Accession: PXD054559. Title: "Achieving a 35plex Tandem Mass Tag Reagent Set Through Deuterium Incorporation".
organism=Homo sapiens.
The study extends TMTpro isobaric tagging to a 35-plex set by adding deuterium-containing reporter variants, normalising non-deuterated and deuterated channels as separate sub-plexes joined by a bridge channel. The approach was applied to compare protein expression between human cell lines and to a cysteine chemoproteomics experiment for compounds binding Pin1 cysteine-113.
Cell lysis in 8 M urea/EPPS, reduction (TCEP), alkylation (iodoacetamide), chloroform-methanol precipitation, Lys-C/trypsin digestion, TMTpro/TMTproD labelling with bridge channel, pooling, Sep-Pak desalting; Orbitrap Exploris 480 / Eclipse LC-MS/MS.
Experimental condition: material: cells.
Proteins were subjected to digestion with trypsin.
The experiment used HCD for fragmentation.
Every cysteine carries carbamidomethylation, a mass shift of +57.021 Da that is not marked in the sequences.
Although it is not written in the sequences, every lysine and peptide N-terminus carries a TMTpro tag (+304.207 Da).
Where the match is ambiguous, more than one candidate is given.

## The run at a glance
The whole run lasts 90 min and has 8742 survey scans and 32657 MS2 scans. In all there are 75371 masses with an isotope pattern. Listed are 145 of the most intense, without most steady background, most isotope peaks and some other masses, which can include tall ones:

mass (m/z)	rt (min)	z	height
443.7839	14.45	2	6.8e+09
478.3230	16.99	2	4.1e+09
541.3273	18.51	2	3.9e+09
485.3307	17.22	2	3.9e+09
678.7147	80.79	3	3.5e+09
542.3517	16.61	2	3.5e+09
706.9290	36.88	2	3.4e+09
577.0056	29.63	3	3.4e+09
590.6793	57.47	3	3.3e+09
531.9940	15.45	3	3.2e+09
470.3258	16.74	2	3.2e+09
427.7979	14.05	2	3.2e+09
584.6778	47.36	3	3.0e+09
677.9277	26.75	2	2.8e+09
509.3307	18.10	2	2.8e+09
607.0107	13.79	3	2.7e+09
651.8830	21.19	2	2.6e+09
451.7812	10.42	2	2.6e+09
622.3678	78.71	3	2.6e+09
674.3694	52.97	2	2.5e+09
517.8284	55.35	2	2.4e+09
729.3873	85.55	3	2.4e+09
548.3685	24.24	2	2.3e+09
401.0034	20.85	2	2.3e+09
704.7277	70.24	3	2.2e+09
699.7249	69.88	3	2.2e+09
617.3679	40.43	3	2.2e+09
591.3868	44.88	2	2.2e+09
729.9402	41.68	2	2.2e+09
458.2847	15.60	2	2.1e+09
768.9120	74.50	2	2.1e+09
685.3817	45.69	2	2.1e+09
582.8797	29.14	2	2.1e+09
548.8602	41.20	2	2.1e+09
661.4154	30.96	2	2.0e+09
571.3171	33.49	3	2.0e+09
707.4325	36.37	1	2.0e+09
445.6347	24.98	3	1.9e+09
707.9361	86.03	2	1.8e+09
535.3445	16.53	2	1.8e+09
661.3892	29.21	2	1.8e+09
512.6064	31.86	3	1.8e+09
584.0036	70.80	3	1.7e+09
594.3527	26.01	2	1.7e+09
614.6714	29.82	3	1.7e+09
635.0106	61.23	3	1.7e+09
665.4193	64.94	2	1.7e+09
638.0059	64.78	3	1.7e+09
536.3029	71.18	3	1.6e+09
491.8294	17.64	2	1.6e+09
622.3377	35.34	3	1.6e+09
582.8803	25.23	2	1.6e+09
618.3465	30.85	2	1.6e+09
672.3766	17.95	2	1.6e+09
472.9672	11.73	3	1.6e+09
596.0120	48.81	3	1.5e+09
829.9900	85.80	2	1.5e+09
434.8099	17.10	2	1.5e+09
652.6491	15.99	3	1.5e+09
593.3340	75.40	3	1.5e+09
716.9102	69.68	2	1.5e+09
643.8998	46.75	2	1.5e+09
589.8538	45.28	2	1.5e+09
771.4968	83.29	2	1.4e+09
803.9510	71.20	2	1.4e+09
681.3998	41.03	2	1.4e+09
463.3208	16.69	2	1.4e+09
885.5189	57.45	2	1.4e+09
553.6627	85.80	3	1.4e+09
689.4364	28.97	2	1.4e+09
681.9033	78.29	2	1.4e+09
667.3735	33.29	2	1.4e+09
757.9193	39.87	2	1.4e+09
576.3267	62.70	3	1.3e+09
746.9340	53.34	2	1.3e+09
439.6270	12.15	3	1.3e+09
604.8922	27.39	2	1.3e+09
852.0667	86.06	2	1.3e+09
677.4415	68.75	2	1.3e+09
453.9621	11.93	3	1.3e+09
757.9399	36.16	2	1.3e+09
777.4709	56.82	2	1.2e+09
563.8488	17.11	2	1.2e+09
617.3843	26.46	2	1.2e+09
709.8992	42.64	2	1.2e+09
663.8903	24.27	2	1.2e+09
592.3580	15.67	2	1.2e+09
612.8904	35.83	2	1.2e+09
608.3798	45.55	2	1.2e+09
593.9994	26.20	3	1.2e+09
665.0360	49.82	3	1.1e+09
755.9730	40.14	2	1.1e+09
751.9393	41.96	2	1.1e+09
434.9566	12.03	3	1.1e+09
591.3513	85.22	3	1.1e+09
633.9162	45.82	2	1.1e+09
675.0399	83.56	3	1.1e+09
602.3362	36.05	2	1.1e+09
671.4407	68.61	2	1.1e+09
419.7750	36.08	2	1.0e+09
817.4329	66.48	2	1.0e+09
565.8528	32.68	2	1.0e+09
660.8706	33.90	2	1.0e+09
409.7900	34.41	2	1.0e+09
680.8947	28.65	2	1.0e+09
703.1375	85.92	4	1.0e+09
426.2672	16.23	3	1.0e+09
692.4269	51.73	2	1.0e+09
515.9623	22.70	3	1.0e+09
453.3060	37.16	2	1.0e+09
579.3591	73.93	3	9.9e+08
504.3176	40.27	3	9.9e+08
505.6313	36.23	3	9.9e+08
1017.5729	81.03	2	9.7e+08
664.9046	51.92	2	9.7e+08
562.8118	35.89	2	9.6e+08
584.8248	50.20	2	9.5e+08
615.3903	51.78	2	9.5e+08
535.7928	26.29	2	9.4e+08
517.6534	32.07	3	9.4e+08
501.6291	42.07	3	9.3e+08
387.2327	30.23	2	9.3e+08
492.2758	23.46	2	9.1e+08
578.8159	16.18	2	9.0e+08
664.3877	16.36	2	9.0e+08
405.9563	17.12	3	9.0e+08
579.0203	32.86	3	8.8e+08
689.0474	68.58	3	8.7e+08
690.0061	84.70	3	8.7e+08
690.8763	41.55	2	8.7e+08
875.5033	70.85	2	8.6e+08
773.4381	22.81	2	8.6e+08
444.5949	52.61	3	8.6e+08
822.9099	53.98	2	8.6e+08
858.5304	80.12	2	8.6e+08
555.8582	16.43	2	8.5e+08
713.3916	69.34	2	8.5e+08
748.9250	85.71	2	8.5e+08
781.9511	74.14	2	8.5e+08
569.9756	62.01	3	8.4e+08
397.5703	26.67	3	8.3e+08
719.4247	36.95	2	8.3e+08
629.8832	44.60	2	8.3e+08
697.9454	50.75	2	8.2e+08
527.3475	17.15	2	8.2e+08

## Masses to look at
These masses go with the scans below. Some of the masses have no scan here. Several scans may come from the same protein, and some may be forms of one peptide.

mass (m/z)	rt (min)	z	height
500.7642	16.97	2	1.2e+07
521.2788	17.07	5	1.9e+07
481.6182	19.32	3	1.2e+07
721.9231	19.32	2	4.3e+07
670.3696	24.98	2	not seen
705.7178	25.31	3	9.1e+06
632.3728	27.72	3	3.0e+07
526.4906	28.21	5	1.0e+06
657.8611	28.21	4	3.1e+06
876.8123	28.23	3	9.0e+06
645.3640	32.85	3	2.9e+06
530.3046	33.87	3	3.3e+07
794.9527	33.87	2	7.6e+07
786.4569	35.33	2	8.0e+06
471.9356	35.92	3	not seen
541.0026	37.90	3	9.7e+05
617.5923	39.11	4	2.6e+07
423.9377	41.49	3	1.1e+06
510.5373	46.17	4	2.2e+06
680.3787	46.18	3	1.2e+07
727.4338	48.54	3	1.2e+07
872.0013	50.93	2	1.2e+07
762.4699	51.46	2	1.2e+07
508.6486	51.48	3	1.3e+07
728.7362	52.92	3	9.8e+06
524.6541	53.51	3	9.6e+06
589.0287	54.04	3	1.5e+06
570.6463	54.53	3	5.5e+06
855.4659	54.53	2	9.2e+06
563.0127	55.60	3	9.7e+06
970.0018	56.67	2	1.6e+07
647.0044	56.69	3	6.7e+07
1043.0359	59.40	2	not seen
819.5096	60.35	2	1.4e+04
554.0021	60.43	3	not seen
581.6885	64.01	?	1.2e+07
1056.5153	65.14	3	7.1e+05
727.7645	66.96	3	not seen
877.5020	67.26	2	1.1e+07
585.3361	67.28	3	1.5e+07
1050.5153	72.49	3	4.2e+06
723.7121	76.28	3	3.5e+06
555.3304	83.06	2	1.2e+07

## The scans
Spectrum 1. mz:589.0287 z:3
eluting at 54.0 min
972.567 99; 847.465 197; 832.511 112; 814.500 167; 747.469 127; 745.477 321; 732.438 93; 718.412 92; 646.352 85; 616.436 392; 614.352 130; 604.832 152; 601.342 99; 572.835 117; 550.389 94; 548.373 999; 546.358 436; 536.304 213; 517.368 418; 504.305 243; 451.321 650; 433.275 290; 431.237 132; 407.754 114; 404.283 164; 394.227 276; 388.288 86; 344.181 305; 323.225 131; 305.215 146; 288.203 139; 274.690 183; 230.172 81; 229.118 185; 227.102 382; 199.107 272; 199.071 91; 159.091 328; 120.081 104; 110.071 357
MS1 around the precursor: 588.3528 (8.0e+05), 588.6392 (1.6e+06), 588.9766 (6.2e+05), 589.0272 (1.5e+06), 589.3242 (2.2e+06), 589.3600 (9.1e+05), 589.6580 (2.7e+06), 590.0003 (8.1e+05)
Annotation:
* 451.32 = y1
* 548.37 = y2
* 274.69 = y2^2
* 404.28 = b1
* 517.37 = b2
* 616.44 = b3
* 745.48 = b4
* 832.51 = b5
* 814.50 = b5-H2O
* 972.57 = b7-H2O
* 305.22 = intact tag
Candidate: VIVESASNIPK, confident
From: Myoferlin (MYOF, Q9NZM1)

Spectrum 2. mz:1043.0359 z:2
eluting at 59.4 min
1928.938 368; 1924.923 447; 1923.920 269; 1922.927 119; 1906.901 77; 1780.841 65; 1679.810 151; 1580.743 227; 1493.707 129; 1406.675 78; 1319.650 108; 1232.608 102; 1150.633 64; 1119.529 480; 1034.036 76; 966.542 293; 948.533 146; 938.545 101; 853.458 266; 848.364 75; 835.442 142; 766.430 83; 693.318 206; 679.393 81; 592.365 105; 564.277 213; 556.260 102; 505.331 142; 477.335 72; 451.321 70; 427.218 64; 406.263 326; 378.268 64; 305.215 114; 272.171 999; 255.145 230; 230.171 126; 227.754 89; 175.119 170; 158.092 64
Annotation:
* 175.12 = y1
* 272.17 = y2
* 564.28 = y4
* 693.32 = y5
* 1119.53 = y9
* 1232.61 = y10
* 1319.65 = y11
* 1406.68 = y12
* 1493.71 = y13
* 1580.74 = y14
* 1679.81 = y15
* 406.26 = b1
* 505.33 = b2
* 592.37 = b3
* 679.39 = b4
* 766.43 = b5
* 853.46 = b6
* 966.54 = b7
* 1150.63 = b9
* 158.09 = y1-NH3
* 255.15 = y2-NH3
* 835.44 = b6-H2O
* 948.53 = b7-H2O
* 378.27 = a1
* 477.34 = a2
* 938.55 = a7
* 1034.04 = prec-H2O^2
* 427.22 = internal-PSLE
* 556.26 = internal-PSLEE
* 305.22 = intact tag
Candidate: TVSSSSLPSLEEYEPR, confident
From: Probable helicase with zinc finger domain (HELZ, P42694)

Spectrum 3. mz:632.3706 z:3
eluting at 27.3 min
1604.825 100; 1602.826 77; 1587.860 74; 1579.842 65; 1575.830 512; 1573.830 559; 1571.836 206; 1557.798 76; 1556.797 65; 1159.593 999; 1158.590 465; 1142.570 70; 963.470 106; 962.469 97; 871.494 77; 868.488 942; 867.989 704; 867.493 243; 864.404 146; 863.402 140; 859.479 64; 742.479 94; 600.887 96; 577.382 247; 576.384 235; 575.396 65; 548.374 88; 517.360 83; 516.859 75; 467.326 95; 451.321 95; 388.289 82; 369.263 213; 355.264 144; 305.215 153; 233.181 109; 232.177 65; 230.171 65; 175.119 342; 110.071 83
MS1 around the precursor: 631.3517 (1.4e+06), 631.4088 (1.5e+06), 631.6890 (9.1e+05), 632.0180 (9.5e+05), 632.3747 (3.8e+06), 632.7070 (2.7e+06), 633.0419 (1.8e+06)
Annotation:
* 175.12 = y1
* 863.40 = y7
* 962.47 = y8
* 1158.59 = y10
* 369.26 = b1^2
* 467.33 = b3^2
* 516.86 = b4^2
* 600.89 = b6-NH3^2
* 305.22 = intact tag
* 517.36 = b4^2 isotope
* 864.40 = y7 isotope
* 963.47 = y8 isotope
Candidate: KPVVGQCTIER, probable
From: Myoferlin (MYOF, Q9NZM1)

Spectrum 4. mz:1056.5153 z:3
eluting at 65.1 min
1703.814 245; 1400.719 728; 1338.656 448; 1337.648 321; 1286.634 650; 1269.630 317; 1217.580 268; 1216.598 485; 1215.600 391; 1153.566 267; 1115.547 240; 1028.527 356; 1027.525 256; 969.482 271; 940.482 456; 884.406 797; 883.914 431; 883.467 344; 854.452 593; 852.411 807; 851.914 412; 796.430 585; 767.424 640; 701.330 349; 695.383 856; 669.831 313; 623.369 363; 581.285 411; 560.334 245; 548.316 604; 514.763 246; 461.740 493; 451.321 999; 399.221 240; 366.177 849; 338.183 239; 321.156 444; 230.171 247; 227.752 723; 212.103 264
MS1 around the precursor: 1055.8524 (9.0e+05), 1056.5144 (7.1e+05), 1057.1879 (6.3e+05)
Annotation:
* 451.32 = y1
* 623.37 = y3
* 767.42 = y5
* 854.45 = y6
* 969.48 = y7
* 701.33 = y11^2
* 883.91 = y15^2
* 548.32 = b2
* 695.38 = b3
* 796.43 = b4
* 883.47 = b5
* 940.48 = b6
* 1027.53 = b7
* 1215.60 = b9
* 1286.63 = b10
* 1153.57 = y9-CH4SO
* 1337.65 = y11-CH4SO
* 851.91 = y15-CH4SO^2
* 212.10 = internal-PN
* 366.18 = internal-PGPN
* 852.41 = y15-CH4SO^2 isotope
* 1028.53 = b7 isotope
* 1216.60 = b9 isotope
* 1338.66 = y11-CH4SO isotope
Candidate: GWFTSGSSTALPGPNPSTM[+15.9949]DSGSGDK as its M+2 isotope, probable; GWFTSGSSTALPGPN[+0.9840]PSTM[+15.9949]DSGSGDK as its M+1 isotope, unlikely
A deamidated peptide is hard to tell from a heavier isotope of the unmodified one.
From: Putative monooxygenase p33MONOX (KIAA1191, Q96A73)

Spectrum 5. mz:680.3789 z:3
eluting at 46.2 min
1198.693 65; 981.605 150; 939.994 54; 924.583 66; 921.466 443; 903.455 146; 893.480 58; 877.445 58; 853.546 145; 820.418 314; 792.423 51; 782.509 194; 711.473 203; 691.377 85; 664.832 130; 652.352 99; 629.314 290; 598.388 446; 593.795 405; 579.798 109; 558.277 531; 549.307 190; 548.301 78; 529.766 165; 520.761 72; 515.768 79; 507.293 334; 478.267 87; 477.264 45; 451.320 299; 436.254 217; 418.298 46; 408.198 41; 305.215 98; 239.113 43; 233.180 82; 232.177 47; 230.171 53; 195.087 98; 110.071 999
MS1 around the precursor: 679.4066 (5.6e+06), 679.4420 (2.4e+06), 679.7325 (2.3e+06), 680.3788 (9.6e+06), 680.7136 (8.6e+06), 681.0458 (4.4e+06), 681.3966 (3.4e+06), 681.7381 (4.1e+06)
Annotation:
* 451.32 = y1
* 598.39 = y2
* 711.47 = y3
* 782.51 = y4
* 853.55 = y5
* 924.58 = y6
* 981.61 = y7
* 436.25 = b1
* 507.29 = b2
* 691.38 = b4
* 820.42 = b5
* 921.47 = b6
* 529.77 = b7^2
* 558.28 = b8^2
* 593.80 = b9^2
* 629.31 = b10^2
* 664.83 = b11^2
* 903.46 = b6-H2O
* 520.76 = b7-H2O^2
* 792.42 = a5
* 195.09 = internal-HG
* 239.11 = internal-TH
* 110.07 = immonium H
* 305.22 = intact tag
Candidate: MAPSETHGAAAIFK, confident
From: Myoferlin (MYOF, Q9NZM1)

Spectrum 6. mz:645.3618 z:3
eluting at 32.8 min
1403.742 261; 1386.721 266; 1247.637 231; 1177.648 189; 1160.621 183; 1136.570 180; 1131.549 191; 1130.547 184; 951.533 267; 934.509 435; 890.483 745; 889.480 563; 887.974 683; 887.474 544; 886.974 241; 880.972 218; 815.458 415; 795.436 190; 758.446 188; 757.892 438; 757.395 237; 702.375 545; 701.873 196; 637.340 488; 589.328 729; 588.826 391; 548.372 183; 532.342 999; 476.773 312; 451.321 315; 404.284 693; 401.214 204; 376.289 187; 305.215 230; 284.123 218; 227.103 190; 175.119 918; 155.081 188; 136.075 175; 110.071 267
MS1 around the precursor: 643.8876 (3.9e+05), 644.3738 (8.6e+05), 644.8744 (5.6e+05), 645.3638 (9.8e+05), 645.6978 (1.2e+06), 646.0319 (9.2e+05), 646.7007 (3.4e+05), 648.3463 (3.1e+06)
Annotation:
* 175.12 = y1
* 401.21 = y3
* 951.53 = y8
* 588.83 = y11^2
* 701.87 = y13^2
* 404.28 = b1
* 532.34 = b2
* 758.45 = b4
* 815.46 = b5
* 637.34 = y5-NH3
* 934.51 = y8-NH3
* 757.40 = y14-NH3^2
* 376.29 = a1
* 284.12 = internal-PEG
* 305.22 = intact tag
Candidate: VQPEGPAPSLPRPER, confident
From: Cyclic AMP-dependent transcription factor ATF-6 beta (ATF6B, Q99941)

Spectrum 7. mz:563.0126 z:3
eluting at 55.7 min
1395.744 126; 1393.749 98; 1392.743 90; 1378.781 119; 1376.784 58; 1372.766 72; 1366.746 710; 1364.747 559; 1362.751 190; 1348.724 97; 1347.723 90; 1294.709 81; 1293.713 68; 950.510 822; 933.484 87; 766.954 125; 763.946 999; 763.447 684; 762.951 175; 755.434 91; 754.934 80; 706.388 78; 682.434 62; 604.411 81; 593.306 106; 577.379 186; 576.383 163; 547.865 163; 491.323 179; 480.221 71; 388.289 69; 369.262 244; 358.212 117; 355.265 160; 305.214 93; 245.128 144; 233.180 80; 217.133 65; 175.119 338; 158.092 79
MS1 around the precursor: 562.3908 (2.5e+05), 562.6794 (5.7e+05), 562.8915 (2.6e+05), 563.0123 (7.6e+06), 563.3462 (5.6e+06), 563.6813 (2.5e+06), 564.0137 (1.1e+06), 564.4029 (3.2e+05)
Annotation:
* 175.12 = y1
* 480.22 = y4
* 593.31 = y5
* 706.39 = y6
* 950.51 = y8
* 369.26 = b1^2
* 491.32 = b3^2
* 547.87 = b4^2
* 604.41 = b5^2
* 158.09 = y1-NH3
* 933.48 = y8-NH3
* 682.43 = b7-H2O^2
* 358.21 = internal-PFI
* 305.21 = intact tag
Candidate: KPFILSSMR, confident
From: Maestro heat-like repeat-containing protein family member 1 (MROH1, Q8NDA8)

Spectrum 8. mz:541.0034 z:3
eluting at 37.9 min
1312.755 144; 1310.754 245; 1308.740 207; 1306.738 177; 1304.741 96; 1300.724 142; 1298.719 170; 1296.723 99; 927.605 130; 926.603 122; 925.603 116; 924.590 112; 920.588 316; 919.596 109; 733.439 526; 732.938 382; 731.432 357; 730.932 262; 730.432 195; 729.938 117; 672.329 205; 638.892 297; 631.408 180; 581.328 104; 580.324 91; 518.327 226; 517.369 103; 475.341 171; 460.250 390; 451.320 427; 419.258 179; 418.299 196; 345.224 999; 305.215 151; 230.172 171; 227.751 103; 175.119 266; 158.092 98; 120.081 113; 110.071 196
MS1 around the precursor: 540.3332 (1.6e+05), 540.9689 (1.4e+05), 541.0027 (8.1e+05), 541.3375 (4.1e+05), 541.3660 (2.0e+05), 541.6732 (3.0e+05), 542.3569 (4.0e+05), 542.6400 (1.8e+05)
Annotation:
* 175.12 = y1
* 345.22 = y3
* 460.25 = y4
* 672.33 = y6
* 418.30 = b1
* 517.37 = b2
* 475.34 = b3^2
* 638.89 = b6^2
* 158.09 = y1-NH3
* 305.22 = intact tag
Candidate: LVKPDDIGR, confident
From: F-box only protein 5 (FBXO5, Q9UKT4)

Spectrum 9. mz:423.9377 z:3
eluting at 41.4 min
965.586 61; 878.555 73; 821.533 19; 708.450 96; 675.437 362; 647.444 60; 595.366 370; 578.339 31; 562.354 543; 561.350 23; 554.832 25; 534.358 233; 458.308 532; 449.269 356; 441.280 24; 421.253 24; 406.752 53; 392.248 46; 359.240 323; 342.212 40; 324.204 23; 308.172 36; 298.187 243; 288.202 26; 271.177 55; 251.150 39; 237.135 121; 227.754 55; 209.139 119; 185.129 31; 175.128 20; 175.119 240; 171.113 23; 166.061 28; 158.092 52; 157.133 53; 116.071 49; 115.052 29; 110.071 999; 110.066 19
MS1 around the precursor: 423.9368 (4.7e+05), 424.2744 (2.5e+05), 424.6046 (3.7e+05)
Annotation:
* 175.12 = y1
* 288.20 = y2
* 359.24 = y3
* 458.31 = y4
* 595.37 = y5
* 298.19 = y5^2
* 708.45 = y6
* 821.53 = y7
* 878.56 = y8
* 392.25 = b1
* 449.27 = b2
* 562.35 = b3
* 675.44 = b4
* 406.75 = b5^2
* 158.09 = y1-NH3
* 271.18 = y2-NH3
* 342.21 = y3-NH3
* 441.28 = y4-NH3
* 578.34 = y5-NH3
* 534.36 = a3
* 647.44 = a4
* 157.13 = internal-AI-CO
* 171.11 = internal-GL
* 185.13 = internal-AI
* 209.14 = internal-HV-CO
* 237.14 = internal-HV
* 251.15 = internal-LH
* 308.17 = internal-HVA
* 421.25 = internal-GLLH
* 110.07 = immonium H
Candidate: SGLLHVAIR, confident
From: Maestro heat-like repeat-containing protein family member 1 (MROH1, Q8NDA8)

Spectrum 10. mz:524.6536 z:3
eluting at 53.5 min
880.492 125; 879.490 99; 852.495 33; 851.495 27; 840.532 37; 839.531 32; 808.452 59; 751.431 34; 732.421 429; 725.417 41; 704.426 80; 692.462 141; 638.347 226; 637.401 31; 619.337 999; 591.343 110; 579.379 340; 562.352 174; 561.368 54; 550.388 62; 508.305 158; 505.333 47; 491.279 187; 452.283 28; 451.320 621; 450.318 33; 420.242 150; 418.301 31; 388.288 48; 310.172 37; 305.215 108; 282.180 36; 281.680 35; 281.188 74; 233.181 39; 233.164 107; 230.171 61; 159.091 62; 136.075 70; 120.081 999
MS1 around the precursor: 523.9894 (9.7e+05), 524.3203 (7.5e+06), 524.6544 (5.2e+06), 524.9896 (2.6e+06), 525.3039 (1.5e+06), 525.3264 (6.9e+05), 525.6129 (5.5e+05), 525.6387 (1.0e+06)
Annotation:
* 451.32 = y1
* 579.38 = y2
* 692.46 = y3
* 839.53 = y4
* 420.24 = b1
* 491.28 = b2
* 619.34 = b3
* 732.42 = b4
* 879.49 = b5
* 561.37 = y2-H2O
* 562.35 = y2-NH3
* 281.68 = y2-NH3^2
* 591.34 = a3
* 704.43 = a4
* 851.50 = a5
* 120.08 = immonium F
* 305.22 = intact tag
* 282.18 = y2-NH3^2 isotope
* 840.53 = y4 isotope
* 852.50 = a5 isotope
* 880.49 = b5 isotope
Candidate: DAQIFIQK as its M+1 isotope, probable
From: Catalase (CAT, P04040)

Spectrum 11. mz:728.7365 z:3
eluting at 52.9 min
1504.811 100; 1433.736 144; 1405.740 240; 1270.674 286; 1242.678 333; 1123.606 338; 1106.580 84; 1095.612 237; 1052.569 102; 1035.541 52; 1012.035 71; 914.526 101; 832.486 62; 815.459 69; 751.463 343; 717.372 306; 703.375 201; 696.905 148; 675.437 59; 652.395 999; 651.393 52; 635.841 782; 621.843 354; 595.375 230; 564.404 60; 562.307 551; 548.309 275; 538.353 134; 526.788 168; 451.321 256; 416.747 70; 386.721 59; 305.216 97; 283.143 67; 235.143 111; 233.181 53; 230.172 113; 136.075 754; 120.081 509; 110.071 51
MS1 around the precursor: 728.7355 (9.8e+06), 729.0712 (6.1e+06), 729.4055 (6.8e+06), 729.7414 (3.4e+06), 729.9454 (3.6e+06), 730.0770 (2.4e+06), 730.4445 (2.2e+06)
Annotation:
* 451.32 = y1
* 538.35 = y2
* 595.38 = y3
* 652.40 = y4
* 751.46 = y5
* 914.53 = y6
* 832.49 = b4
* 416.75 = b4^2
* 1052.57 = b6
* 526.79 = b6^2
* 1123.61 = b7
* 562.31 = b7^2
* 1270.67 = b8
* 635.84 = b8^2
* 1433.74 = b9
* 717.37 = b9^2
* 815.46 = b4-NH3
* 1035.54 = b6-NH3
* 1106.58 = b7-NH3
* 1095.61 = a7
* 1242.68 = a8
* 1405.74 = a9
* 120.08 = immonium F
* 136.08 = immonium Y
* 305.22 = intact tag
Candidate: RLEEYGAFYVGGSK, confident
From: 2-(3-amino-3-carboxypropyl)histidine synthase subunit 2 (DPH2, Q9BQC3)

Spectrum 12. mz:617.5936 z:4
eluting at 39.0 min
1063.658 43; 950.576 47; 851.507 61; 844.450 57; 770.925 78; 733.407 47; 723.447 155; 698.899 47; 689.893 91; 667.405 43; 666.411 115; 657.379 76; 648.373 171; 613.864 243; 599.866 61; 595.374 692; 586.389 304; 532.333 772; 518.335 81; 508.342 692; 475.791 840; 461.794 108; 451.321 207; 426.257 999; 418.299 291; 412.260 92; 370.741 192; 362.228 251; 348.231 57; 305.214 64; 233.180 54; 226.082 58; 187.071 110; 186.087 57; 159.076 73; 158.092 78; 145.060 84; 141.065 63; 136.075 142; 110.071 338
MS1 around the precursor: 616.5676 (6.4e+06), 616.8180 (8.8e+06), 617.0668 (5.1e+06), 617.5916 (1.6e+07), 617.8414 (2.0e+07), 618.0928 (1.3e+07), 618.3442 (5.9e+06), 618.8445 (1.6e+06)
Annotation:
* 451.32 = y1
* 508.34 = y2
* 595.37 = y3
* 666.41 = y4
* 418.30 = b1
* 586.39 = b3
* 723.45 = b4
* 362.23 = b4^2
* 851.51 = b5
* 426.26 = b5^2
* 950.58 = b6
* 475.79 = b6^2
* 1063.66 = b7
* 532.33 = b7^2
* 613.86 = b8^2
* 657.38 = b9^2
* 844.45 = b13^2
* 648.37 = b9-H2O^2
* 698.90 = b10-H2O^2
* 770.93 = b12-H2O^2
* 141.07 = internal-AS-H2O
* 145.06 = internal-SG
* 158.09 = internal-NA-CO
* 159.08 = internal-AS
* 186.09 = internal-NA
* 187.07 = internal-GE
* 110.07 = immonium H
* 136.08 = immonium Y
* 305.21 = intact tag
Candidate: IPAHQVLYSTSGENASGK, confident
From: Myoferlin (MYOF, Q9NZM1)

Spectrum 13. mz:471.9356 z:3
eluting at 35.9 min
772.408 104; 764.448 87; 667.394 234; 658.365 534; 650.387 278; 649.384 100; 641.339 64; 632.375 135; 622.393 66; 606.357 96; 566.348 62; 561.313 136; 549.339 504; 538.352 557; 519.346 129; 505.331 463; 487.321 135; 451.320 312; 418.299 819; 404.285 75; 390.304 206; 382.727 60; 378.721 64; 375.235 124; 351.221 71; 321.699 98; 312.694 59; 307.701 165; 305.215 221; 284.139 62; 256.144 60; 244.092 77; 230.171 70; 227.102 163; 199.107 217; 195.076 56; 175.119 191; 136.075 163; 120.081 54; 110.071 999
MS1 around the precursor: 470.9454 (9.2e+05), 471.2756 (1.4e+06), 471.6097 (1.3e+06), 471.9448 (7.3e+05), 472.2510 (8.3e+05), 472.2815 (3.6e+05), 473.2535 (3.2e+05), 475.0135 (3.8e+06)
Annotation:
* 175.12 = y1
* 375.24 = y3
* 561.31 = y4
* 658.37 = y5
* 772.41 = y6
* 418.30 = b1
* 505.33 = b2
* 321.70 = b3^2
* 378.72 = b4^2
* 641.34 = y5-NH3
* 487.32 = b2-H2O
* 312.69 = b3-H2O^2
* 390.30 = a1
* 256.14 = internal-PW-CO
* 284.14 = internal-PW
* 110.07 = immonium H
* 305.22 = intact tag
Candidate: ISHNPWSLR, confident
From: Inositol hexakisphosphate kinase 1 (IP6K1, Q92551)

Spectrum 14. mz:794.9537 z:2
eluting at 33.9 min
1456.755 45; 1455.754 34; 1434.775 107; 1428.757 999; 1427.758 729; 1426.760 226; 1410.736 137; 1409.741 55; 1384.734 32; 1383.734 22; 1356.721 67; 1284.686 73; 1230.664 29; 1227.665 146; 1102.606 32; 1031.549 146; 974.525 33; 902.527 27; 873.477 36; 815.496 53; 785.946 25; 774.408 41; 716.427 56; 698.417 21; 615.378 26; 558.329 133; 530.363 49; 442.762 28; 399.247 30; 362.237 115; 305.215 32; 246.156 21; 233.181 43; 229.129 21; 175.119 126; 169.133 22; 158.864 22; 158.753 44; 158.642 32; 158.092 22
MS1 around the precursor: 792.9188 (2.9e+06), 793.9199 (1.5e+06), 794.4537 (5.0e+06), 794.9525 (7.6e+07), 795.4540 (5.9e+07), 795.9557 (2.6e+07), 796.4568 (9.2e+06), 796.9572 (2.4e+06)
Annotation:
* 175.12 = y1
* 246.16 = y2
* 558.33 = y5
* 774.41 = y7
* 873.48 = y8
* 974.53 = y9
* 1227.67 = y12
* 362.24 = b1
* 615.38 = b4
* 716.43 = b5
* 815.50 = b6
* 902.53 = b7
* 1102.61 = b9
* 1230.66 = b10
* 158.09 = y1-NH3
* 229.13 = y2-NH3
* 698.42 = b5-H2O
* 530.36 = a3
* 785.95 = prec-H2O^2
* 305.22 = intact tag
Candidate: GPVGTVSEAQLAR, confident
From: Myoferlin (MYOF, Q9NZM1)

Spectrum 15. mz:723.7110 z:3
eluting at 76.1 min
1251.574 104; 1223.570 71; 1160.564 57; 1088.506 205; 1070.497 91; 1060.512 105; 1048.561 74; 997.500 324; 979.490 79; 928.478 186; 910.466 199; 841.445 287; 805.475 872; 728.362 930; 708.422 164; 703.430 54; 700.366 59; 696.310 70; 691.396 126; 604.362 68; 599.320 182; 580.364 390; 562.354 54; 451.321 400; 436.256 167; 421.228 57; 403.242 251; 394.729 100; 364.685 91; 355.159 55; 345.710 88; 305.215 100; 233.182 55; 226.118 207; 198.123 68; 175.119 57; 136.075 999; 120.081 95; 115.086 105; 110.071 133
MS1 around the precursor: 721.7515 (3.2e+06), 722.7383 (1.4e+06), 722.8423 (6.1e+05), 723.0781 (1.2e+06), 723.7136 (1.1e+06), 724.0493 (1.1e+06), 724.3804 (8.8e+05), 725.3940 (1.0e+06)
Annotation:
* 451.32 = y1
* 580.36 = y2
* 708.42 = y3
* 805.48 = y4
* 403.24 = y4^2
* 436.26 = b1
* 599.32 = b2
* 728.36 = b3
* 841.45 = b4
* 928.48 = b5
* 1088.51 = b6
* 1251.57 = b7
* 562.35 = y2-H2O
* 691.40 = y3-NH3
* 345.71 = y3-H2O^2
* 394.73 = y4-NH3^2
* 910.47 = b5-H2O
* 1070.50 = b6-H2O
* 700.37 = a3
* 1060.51 = a6
* 1223.57 = a7
* 198.12 = internal-PQ-CO
* 226.12 = internal-PQ
* 355.16 = internal-PQE
* 136.08 = immonium Y
* 305.22 = intact tag
Candidate: MYELSCYLPQEK, confident
From: Myoferlin (MYOF, Q9NZM1)

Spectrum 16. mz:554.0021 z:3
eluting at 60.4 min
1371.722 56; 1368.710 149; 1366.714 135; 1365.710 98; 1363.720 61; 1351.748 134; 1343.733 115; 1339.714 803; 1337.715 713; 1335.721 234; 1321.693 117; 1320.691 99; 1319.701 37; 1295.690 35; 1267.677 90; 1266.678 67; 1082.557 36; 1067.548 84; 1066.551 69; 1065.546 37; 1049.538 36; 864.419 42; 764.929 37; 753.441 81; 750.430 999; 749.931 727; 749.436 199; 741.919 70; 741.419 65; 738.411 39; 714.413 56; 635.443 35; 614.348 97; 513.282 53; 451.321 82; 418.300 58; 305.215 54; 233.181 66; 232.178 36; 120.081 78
Annotation: no assignments
Candidate: none found

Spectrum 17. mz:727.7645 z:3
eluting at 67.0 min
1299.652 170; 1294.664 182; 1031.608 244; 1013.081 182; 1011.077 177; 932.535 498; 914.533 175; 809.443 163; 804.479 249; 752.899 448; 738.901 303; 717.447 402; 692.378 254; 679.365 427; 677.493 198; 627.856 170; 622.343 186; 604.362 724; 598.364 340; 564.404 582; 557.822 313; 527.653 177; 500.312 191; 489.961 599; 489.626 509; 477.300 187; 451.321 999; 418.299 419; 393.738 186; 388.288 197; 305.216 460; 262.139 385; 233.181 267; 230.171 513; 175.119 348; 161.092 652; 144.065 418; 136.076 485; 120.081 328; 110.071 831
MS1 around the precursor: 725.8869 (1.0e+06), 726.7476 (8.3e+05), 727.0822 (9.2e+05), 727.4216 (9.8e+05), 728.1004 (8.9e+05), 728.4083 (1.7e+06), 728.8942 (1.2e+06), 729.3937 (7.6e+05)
Annotation:
* 451.32 = y1
* 564.40 = y2
* 677.49 = y3
* 500.31 = b3^2
* 557.82 = b4^2
* 622.34 = b5^2
* 679.37 = b6^2
* 752.90 = b7^2
* 809.44 = b8^2
* 120.08 = immonium F
* 305.22 = intact tag
Candidate: KFDDENFILK, confident
From: Peptidyl-prolyl cis-trans isomerase E (PPIE, Q9UNP9)

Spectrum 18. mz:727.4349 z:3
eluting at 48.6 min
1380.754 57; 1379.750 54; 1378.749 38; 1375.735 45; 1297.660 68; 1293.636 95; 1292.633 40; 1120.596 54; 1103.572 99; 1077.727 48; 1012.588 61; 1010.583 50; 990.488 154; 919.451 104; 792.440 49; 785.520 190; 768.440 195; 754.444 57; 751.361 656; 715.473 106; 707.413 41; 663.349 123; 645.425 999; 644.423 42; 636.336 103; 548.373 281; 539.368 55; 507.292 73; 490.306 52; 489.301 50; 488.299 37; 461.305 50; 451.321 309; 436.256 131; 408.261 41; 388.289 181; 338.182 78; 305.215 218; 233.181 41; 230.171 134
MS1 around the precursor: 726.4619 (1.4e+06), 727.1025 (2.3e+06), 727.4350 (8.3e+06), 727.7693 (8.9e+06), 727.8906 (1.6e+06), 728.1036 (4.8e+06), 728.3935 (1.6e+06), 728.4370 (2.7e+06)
Annotation:
* 451.32 = y1
* 548.37 = y2
* 645.43 = y3
* 1077.73 = y4
* 539.37 = y4^2
* 715.47 = y8^2
* 436.26 = b1
* 507.29 = b2
* 636.34 = b3
* 751.36 = b4
* 919.45 = b6
* 990.49 = b7
* 1103.57 = b8
* 768.44 = b9^2
* 408.26 = a1
* 785.52 = internal-PAALK
* 305.22 = intact tag
Candidate: MAEDPAALKPPK, confident
From: Putative monooxygenase p33MONOX (KIAA1191, Q96A73)

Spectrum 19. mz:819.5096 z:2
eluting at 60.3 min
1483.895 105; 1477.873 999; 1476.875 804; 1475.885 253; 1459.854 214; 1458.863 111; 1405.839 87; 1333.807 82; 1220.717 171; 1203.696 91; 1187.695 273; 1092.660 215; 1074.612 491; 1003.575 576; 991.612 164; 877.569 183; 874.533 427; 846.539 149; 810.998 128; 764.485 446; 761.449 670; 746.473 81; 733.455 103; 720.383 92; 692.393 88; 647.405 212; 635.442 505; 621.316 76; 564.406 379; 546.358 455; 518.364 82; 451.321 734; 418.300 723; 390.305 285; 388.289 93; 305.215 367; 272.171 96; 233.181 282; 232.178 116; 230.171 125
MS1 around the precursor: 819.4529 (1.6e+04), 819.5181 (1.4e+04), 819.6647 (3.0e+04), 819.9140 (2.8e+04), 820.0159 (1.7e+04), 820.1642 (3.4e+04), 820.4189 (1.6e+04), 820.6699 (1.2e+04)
Annotation:
* 451.32 = y1
* 564.41 = y2
* 635.44 = y3
* 764.49 = y4
* 877.57 = y5
* 991.61 = y6
* 1092.66 = y7
* 1220.72 = y8
* 418.30 = b1
* 546.36 = b2
* 647.41 = b3
* 761.45 = b4
* 874.53 = b5
* 1003.58 = b6
* 1074.61 = b7
* 1187.70 = b8
* 746.47 = y4-H2O
* 1203.70 = y8-NH3
* 390.31 = a1
* 518.36 = a2
* 733.46 = a4
* 846.54 = a5
* 811.00 = prec-NH3^2
* 305.22 = intact tag
Candidate: LQTNIEALK, confident
From: Myoferlin (MYOF, Q9NZM1)

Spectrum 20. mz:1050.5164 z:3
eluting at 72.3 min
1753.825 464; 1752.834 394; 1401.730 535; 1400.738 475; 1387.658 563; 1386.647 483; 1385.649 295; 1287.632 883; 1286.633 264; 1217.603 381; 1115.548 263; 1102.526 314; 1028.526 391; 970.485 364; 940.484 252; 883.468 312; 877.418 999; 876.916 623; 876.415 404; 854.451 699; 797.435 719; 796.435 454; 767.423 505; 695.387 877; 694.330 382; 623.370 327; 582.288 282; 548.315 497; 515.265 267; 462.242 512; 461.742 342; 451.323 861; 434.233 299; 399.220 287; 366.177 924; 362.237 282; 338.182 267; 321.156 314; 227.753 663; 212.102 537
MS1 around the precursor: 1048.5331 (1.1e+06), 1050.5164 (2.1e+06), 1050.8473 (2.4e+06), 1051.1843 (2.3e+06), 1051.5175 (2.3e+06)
Annotation:
* 451.32 = y1
* 623.37 = y3
* 767.42 = y5
* 854.45 = y6
* 1385.65 = y11
* 362.24 = b1
* 548.32 = b2
* 695.39 = b3
* 796.44 = b4
* 883.47 = b5
* 940.48 = b6
* 1286.63 = b10
* 366.18 = internal-PGPN
* 1386.65 = y11 isotope
* 1387.66 = y11 2nd isotope
Candidate: GWFTSGSSTALPGPNPSTMDSGSGDK, probable
From: Putative monooxygenase p33MONOX (KIAA1191, Q96A73)

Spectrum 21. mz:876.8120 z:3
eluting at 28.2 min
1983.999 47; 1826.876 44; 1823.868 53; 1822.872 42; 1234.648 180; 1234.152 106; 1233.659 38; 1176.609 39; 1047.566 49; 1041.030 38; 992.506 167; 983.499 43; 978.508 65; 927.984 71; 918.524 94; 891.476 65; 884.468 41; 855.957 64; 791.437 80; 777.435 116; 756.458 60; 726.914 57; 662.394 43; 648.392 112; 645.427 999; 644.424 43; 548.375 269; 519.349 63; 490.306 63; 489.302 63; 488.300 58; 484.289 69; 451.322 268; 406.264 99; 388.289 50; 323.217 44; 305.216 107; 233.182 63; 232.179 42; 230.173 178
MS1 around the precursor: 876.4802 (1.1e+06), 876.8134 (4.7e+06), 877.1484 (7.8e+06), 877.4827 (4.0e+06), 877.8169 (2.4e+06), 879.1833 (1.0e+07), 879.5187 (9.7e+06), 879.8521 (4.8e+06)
Annotation:
* 451.32 = y1
* 548.38 = y2
* 645.43 = y3
* 323.22 = y3^2
* 918.52 = y6
* 1047.57 = y7
* 1176.61 = y8
* 406.26 = b1
* 519.35 = b2
* 648.39 = b3
* 777.44 = b4
* 891.48 = b5
* 662.39 = b6^2
* 726.91 = b7^2
* 791.44 = b8^2
* 855.96 = b9^2
* 884.47 = b10^2
* 927.98 = b11^2
* 1984.00 = b12
* 992.51 = b12^2
* 1041.03 = b13^2
* 756.46 = y4-H2O
* 983.50 = b12-H2O^2
* 305.22 = intact tag
Candidate: TLEENKEEEGSEPPK, confident
From: Peptidyl-prolyl cis-trans isomerase E (PPIE, Q9UNP9)

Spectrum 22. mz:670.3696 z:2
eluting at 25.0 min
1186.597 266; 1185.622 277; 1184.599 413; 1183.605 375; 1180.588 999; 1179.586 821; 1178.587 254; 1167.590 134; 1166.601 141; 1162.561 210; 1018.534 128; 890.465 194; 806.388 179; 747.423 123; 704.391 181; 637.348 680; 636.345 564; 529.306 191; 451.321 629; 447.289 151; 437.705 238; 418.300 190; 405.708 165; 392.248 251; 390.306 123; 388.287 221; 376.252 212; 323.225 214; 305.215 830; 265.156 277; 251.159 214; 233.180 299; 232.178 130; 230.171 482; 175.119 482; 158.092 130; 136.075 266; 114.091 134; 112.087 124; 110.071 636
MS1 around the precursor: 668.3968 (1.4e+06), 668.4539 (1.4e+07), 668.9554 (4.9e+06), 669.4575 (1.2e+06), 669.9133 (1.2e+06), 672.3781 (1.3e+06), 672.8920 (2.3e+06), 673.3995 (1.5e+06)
Annotation:
* 175.12 = y1
* 636.35 = y5
* 704.39 = b4
* 158.09 = y1-NH3
* 112.09 = immonium R-NH3
* 136.08 = immonium Y
* 305.22 = intact tag
Candidate: GINDQGLYR, probable
From: Rho GTPase-activating protein 10 (ARHGAP10, A1A4S6)

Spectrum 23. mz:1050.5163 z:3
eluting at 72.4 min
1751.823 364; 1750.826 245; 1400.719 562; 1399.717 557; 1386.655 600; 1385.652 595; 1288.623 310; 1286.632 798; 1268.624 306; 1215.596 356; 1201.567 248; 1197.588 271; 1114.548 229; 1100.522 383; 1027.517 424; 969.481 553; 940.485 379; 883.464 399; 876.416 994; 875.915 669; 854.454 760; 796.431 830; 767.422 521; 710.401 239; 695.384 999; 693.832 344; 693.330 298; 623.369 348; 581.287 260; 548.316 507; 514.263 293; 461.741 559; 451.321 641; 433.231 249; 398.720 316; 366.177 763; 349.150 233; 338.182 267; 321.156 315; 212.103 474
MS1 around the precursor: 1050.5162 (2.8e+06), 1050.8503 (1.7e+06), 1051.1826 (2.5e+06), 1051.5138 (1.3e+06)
Same precursor as scan 20 and at about the same time. The peaks in common include that scan's b5, b6, b10, y1, y3, y5, y6 and y11.
Annotation:
* 451.32 = y1
* 623.37 = y3
* 710.40 = y4
* 767.42 = y5
* 854.45 = y6
* 969.48 = y7
* 1100.52 = y8
* 1201.57 = y9
* 1385.65 = y11
* 693.33 = y11^2
* 1750.83 = y15
* 875.92 = y15^2
* 548.32 = b2
* 695.38 = b3
* 796.43 = b4
* 883.46 = b5
* 940.49 = b6
* 1027.52 = b7
* 1114.55 = b8
* 1215.60 = b9
* 1286.63 = b10
* 1399.72 = b11
* 1197.59 = b9-H2O
* 1268.62 = b10-H2O
* 212.10 = internal-PN
* 366.18 = internal-PGPN
* 693.83 = y11^2 isotope
* 876.42 = y15^2 isotope
* 1386.66 = y11 isotope
* 1400.72 = b11 isotope
* 1751.82 = y15 isotope
Candidate: GWFTSGSSTALPGPNPSTMDSGSGDK, confident
From: Putative monooxygenase p33MONOX (KIAA1191, Q96A73)

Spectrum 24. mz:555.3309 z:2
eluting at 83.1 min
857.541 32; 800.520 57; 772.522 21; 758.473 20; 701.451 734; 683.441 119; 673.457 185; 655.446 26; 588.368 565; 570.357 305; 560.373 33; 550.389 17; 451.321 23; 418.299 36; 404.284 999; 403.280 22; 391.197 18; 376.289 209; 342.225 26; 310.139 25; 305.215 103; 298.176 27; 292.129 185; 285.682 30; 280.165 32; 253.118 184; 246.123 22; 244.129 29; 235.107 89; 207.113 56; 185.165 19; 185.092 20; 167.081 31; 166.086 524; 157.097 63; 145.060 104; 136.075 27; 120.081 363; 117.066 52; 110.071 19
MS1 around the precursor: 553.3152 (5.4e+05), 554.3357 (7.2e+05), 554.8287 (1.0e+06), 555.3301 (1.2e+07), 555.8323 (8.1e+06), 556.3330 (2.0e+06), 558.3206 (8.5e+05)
Annotation:
* 166.09 = y1
* 253.12 = y2
* 310.14 = y3
* 404.28 = b1
* 588.37 = b3
* 701.45 = b4
* 800.52 = b5
* 857.54 = b6
* 235.11 = y2-H2O
* 292.13 = y3-H2O
* 391.20 = y4-H2O
* 570.36 = b3-H2O
* 683.44 = b4-H2O
* 376.29 = a1
* 560.37 = a3
* 673.46 = a4
* 772.52 = a5
* 117.07 = internal-GS-CO
* 145.06 = internal-GS
* 157.10 = internal-VG
* 167.08 = internal-PS-H2O
* 185.09 = internal-PS
* 244.13 = internal-VGS
* 280.17 = internal-PSL-H2O
* 298.18 = internal-PSL
* 120.08 = immonium F
* 305.22 = intact tag
Candidate: VPSLVGSF, confident
From: Glutathione S-transferase omega-1 (GSTO1, P78417)

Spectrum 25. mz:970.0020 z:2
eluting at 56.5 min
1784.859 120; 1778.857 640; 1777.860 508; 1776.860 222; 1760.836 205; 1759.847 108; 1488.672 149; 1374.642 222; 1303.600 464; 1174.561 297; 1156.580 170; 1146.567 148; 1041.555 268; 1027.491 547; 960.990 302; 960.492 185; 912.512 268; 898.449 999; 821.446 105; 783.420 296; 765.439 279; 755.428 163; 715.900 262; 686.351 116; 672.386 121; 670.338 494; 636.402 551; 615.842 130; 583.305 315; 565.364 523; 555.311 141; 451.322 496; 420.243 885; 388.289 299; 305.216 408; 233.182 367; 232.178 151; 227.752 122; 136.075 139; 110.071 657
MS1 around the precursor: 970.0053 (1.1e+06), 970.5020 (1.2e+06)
Annotation:
* 451.32 = y1
* 565.36 = y2
* 636.40 = y3
* 765.44 = y4
* 912.51 = y5
* 1041.56 = y6
* 1156.58 = y7
* 420.24 = b1
* 583.31 = b2
* 670.34 = b3
* 783.42 = b4
* 898.45 = b5
* 1027.49 = b6
* 1174.56 = b7
* 1303.60 = b8
* 1374.64 = b9
* 1488.67 = b10
* 555.31 = a2
* 755.43 = a4
* 1146.57 = a7
* 960.99 = prec-H2O^2
* 136.08 = immonium Y
* 305.22 = intact tag
Candidate: DYSLDEFEANK, confident
From: Myoferlin (MYOF, Q9NZM1)

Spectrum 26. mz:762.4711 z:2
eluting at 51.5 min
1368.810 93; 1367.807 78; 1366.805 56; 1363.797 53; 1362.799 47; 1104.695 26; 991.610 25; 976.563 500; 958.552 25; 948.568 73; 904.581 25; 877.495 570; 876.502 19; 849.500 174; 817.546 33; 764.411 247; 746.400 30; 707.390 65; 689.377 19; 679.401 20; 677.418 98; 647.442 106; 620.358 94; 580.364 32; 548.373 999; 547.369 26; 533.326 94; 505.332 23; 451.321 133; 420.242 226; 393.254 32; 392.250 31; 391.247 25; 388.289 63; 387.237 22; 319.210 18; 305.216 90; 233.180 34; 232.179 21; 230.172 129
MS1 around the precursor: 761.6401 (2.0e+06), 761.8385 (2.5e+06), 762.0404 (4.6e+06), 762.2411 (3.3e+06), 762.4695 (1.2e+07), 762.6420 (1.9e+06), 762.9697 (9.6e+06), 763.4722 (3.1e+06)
Annotation:
* 451.32 = y1
* 548.37 = y2
* 647.44 = y3
* 817.55 = y5
* 904.58 = y6
* 991.61 = y7
* 1104.70 = y8
* 420.24 = b1
* 533.33 = b2
* 620.36 = b3
* 707.39 = b4
* 764.41 = b5
* 877.50 = b6
* 976.56 = b7
* 689.38 = b4-H2O
* 746.40 = b5-H2O
* 958.55 = b7-H2O
* 392.25 = a1
* 505.33 = a2
* 849.50 = a6
* 948.57 = a7
* 305.22 = intact tag
Candidate: DLSSGLVPK, confident
From: Transcription termination factor 2 (TTF2, Q9UNY4)

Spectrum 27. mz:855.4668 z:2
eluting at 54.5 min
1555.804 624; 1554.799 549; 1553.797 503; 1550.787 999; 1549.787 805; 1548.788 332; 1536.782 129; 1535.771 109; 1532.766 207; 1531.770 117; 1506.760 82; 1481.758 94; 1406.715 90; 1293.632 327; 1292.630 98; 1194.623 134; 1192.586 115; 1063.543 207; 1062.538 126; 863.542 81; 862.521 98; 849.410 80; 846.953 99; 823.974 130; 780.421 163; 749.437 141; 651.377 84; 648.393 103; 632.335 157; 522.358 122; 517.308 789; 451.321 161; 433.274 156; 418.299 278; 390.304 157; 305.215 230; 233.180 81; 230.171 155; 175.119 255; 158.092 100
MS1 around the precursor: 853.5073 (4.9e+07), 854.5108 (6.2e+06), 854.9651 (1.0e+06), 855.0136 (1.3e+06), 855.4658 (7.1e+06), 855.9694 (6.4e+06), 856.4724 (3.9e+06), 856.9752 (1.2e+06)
Annotation:
* 175.12 = y1
* 517.31 = y5
* 632.34 = y6
* 1062.54 = y10
* 1292.63 = y12
* 418.30 = b1
* 648.39 = b3
* 749.44 = b4
* 862.52 = b5
* 158.09 = y1-NH3
* 390.30 = a1
* 846.95 = prec-NH3^2
* 305.22 = intact tag
Candidate: LTETLSEDTLAGR, confident
From: Probable helicase with zinc finger domain (HELZ, P42694)

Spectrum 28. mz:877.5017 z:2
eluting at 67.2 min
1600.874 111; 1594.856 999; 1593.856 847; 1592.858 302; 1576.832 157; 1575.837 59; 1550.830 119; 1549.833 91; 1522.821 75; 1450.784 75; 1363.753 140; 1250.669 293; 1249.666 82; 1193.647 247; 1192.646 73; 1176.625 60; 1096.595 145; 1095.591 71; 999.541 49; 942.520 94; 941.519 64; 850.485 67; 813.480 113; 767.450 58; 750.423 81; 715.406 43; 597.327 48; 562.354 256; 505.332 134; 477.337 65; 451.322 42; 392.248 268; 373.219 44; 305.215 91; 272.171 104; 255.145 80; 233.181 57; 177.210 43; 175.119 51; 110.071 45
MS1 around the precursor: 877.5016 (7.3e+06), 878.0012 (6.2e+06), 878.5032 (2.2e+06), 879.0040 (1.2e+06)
Annotation:
* 175.12 = y1
* 272.17 = y2
* 373.22 = y3
* 941.52 = y8
* 1095.59 = y10
* 1192.65 = y11
* 1249.67 = y12
* 392.25 = b1
* 505.33 = b2
* 562.35 = b3
* 813.48 = b6
* 255.15 = y2-NH3
* 477.34 = a2
* 305.22 = intact tag
Candidate: SLGPPGPPFNITPR, confident
From: Myoferlin (MYOF, Q9NZM1)

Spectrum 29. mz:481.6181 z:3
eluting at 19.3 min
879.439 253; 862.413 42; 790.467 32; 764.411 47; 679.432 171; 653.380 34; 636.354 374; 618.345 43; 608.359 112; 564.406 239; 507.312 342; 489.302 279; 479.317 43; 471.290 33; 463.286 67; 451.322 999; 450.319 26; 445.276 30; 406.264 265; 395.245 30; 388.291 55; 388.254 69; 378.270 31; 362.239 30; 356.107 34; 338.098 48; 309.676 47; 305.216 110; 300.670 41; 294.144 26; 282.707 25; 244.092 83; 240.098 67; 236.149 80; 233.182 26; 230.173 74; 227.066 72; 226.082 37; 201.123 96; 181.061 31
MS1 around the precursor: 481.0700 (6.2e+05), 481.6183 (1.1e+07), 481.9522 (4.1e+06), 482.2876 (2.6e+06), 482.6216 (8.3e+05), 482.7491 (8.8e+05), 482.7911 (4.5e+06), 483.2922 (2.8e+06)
Annotation:
* 451.32 = y1
* 564.41 = y2
* 282.71 = y2^2
* 679.43 = y3
* 406.26 = b1
* 507.31 = b2
* 636.35 = b3
* 764.41 = b4
* 879.44 = b5
* 790.47 = y4-NH3
* 395.25 = y4-H2O^2
* 489.30 = b2-H2O
* 618.35 = b3-H2O
* 862.41 = b5-NH3
* 378.27 = a1
* 479.32 = a2
* 608.36 = a3
* 244.09 = internal-QD
* 305.22 = intact tag
Candidate: TTEQDLK, confident
From: TAR DNA-binding protein 43 (TARDBP, Q13148)

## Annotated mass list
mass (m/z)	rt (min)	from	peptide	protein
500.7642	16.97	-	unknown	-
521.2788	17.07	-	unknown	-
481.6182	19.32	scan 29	TTEQDLK	TARDBP
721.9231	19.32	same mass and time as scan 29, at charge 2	TTEQDLK	TARDBP
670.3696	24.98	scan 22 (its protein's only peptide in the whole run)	GINDQGLYR	ARHGAP10 (rests on one peptide)
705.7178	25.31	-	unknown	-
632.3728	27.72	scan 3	KPVVGQCTIER	MYOF
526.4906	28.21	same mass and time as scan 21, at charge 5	TLEENKEEEGSEPPK	PPIE
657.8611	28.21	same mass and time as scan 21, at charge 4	TLEENKEEEGSEPPK	PPIE
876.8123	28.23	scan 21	TLEENKEEEGSEPPK	PPIE
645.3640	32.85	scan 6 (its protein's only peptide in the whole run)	VQPEGPAPSLPRPER	ATF6B (rests on one peptide)
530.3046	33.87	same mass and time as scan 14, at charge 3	GPVGTVSEAQLAR	MYOF
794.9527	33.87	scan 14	GPVGTVSEAQLAR	MYOF
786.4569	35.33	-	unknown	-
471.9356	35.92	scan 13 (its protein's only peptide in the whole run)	ISHNPWSLR	IP6K1 (rests on one peptide)
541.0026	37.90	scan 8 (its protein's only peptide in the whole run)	LVKPDDIGR	FBXO5 (rests on one peptide)
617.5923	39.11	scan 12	IPAHQVLYSTSGENASGK	MYOF
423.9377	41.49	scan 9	SGLLHVAIR	MROH1
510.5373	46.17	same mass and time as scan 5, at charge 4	MAPSETHGAAAIFK	MYOF
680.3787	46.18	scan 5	MAPSETHGAAAIFK	MYOF
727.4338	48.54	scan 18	MAEDPAALKPPK	KIAA1191
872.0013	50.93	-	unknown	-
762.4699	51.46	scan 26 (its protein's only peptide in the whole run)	DLSSGLVPK	TTF2 (rests on one peptide)
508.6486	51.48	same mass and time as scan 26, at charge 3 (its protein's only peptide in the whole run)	DLSSGLVPK	TTF2 (rests on one peptide)
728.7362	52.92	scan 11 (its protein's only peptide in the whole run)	RLEEYGAFYVGGSK	DPH2 (rests on one peptide)
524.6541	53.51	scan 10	DAQIFIQK as its M+1 isotope	CAT
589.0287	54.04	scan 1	VIVESASNIPK	MYOF
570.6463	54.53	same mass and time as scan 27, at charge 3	LTETLSEDTLAGR	HELZ
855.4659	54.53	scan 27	LTETLSEDTLAGR	HELZ
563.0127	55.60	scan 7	KPFILSSMR	MROH1
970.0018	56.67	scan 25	DYSLDEFEANK	MYOF
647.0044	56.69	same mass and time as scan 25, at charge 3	DYSLDEFEANK	MYOF
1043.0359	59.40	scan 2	TVSSSSLPSLEEYEPR	HELZ
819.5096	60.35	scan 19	LQTNIEALK	MYOF
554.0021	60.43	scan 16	unknown	-
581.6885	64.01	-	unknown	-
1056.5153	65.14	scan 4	GWFTSGSSTALPGPNPSTM[+15.9949]DSGSGDK as its M+2 isotope	KIAA1191
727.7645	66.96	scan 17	KFDDENFILK	PPIE
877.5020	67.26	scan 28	SLGPPGPPFNITPR	MYOF
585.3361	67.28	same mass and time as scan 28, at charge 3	SLGPPGPPFNITPR	MYOF
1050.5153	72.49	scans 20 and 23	GWFTSGSSTALPGPNPSTMDSGSGDK	KIAA1191
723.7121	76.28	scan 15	MYELSCYLPQEK	MYOF
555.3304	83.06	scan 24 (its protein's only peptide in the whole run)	VPSLVGSF	GSTO1 (rests on one peptide)

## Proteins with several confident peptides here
- Scans 1, 3, 5, 12, 14, 15, 19, 25 and 28: 9 peptides of Myoferlin (MYOF, Q9NZM1). These scans cover residues 4-14, 168-180, 667-675, 791-808, 1080-1093, 1386-1396, 1605-1616, 1704-1714 and 1770-1783 of its 2061 residues.
- Scans 2 and 27: 2 peptides of Probable helicase with zinc finger domain (HELZ, P42694). These scans cover residues 513-525 and 1736-1751 of its 1942 residues.
- Scans 4, 18, 20 and 23: 2 peptides of Putative monooxygenase p33MONOX (KIAA1191, Q96A73). These scans cover residues 190-215 and 263-274 of its 305 residues.
- Scans 7 and 9: 2 peptides of Maestro heat-like repeat-containing protein family member 1 (MROH1, Q8NDA8). These scans cover residues 388-396 and 1445-1453 of its 1641 residues.
- Scans 17 and 21: 2 peptides of Peptidyl-prolyl cis-trans isomerase E (PPIE, Q9UNP9). These scans cover residues 109-123 and 218-227 of its 301 residues.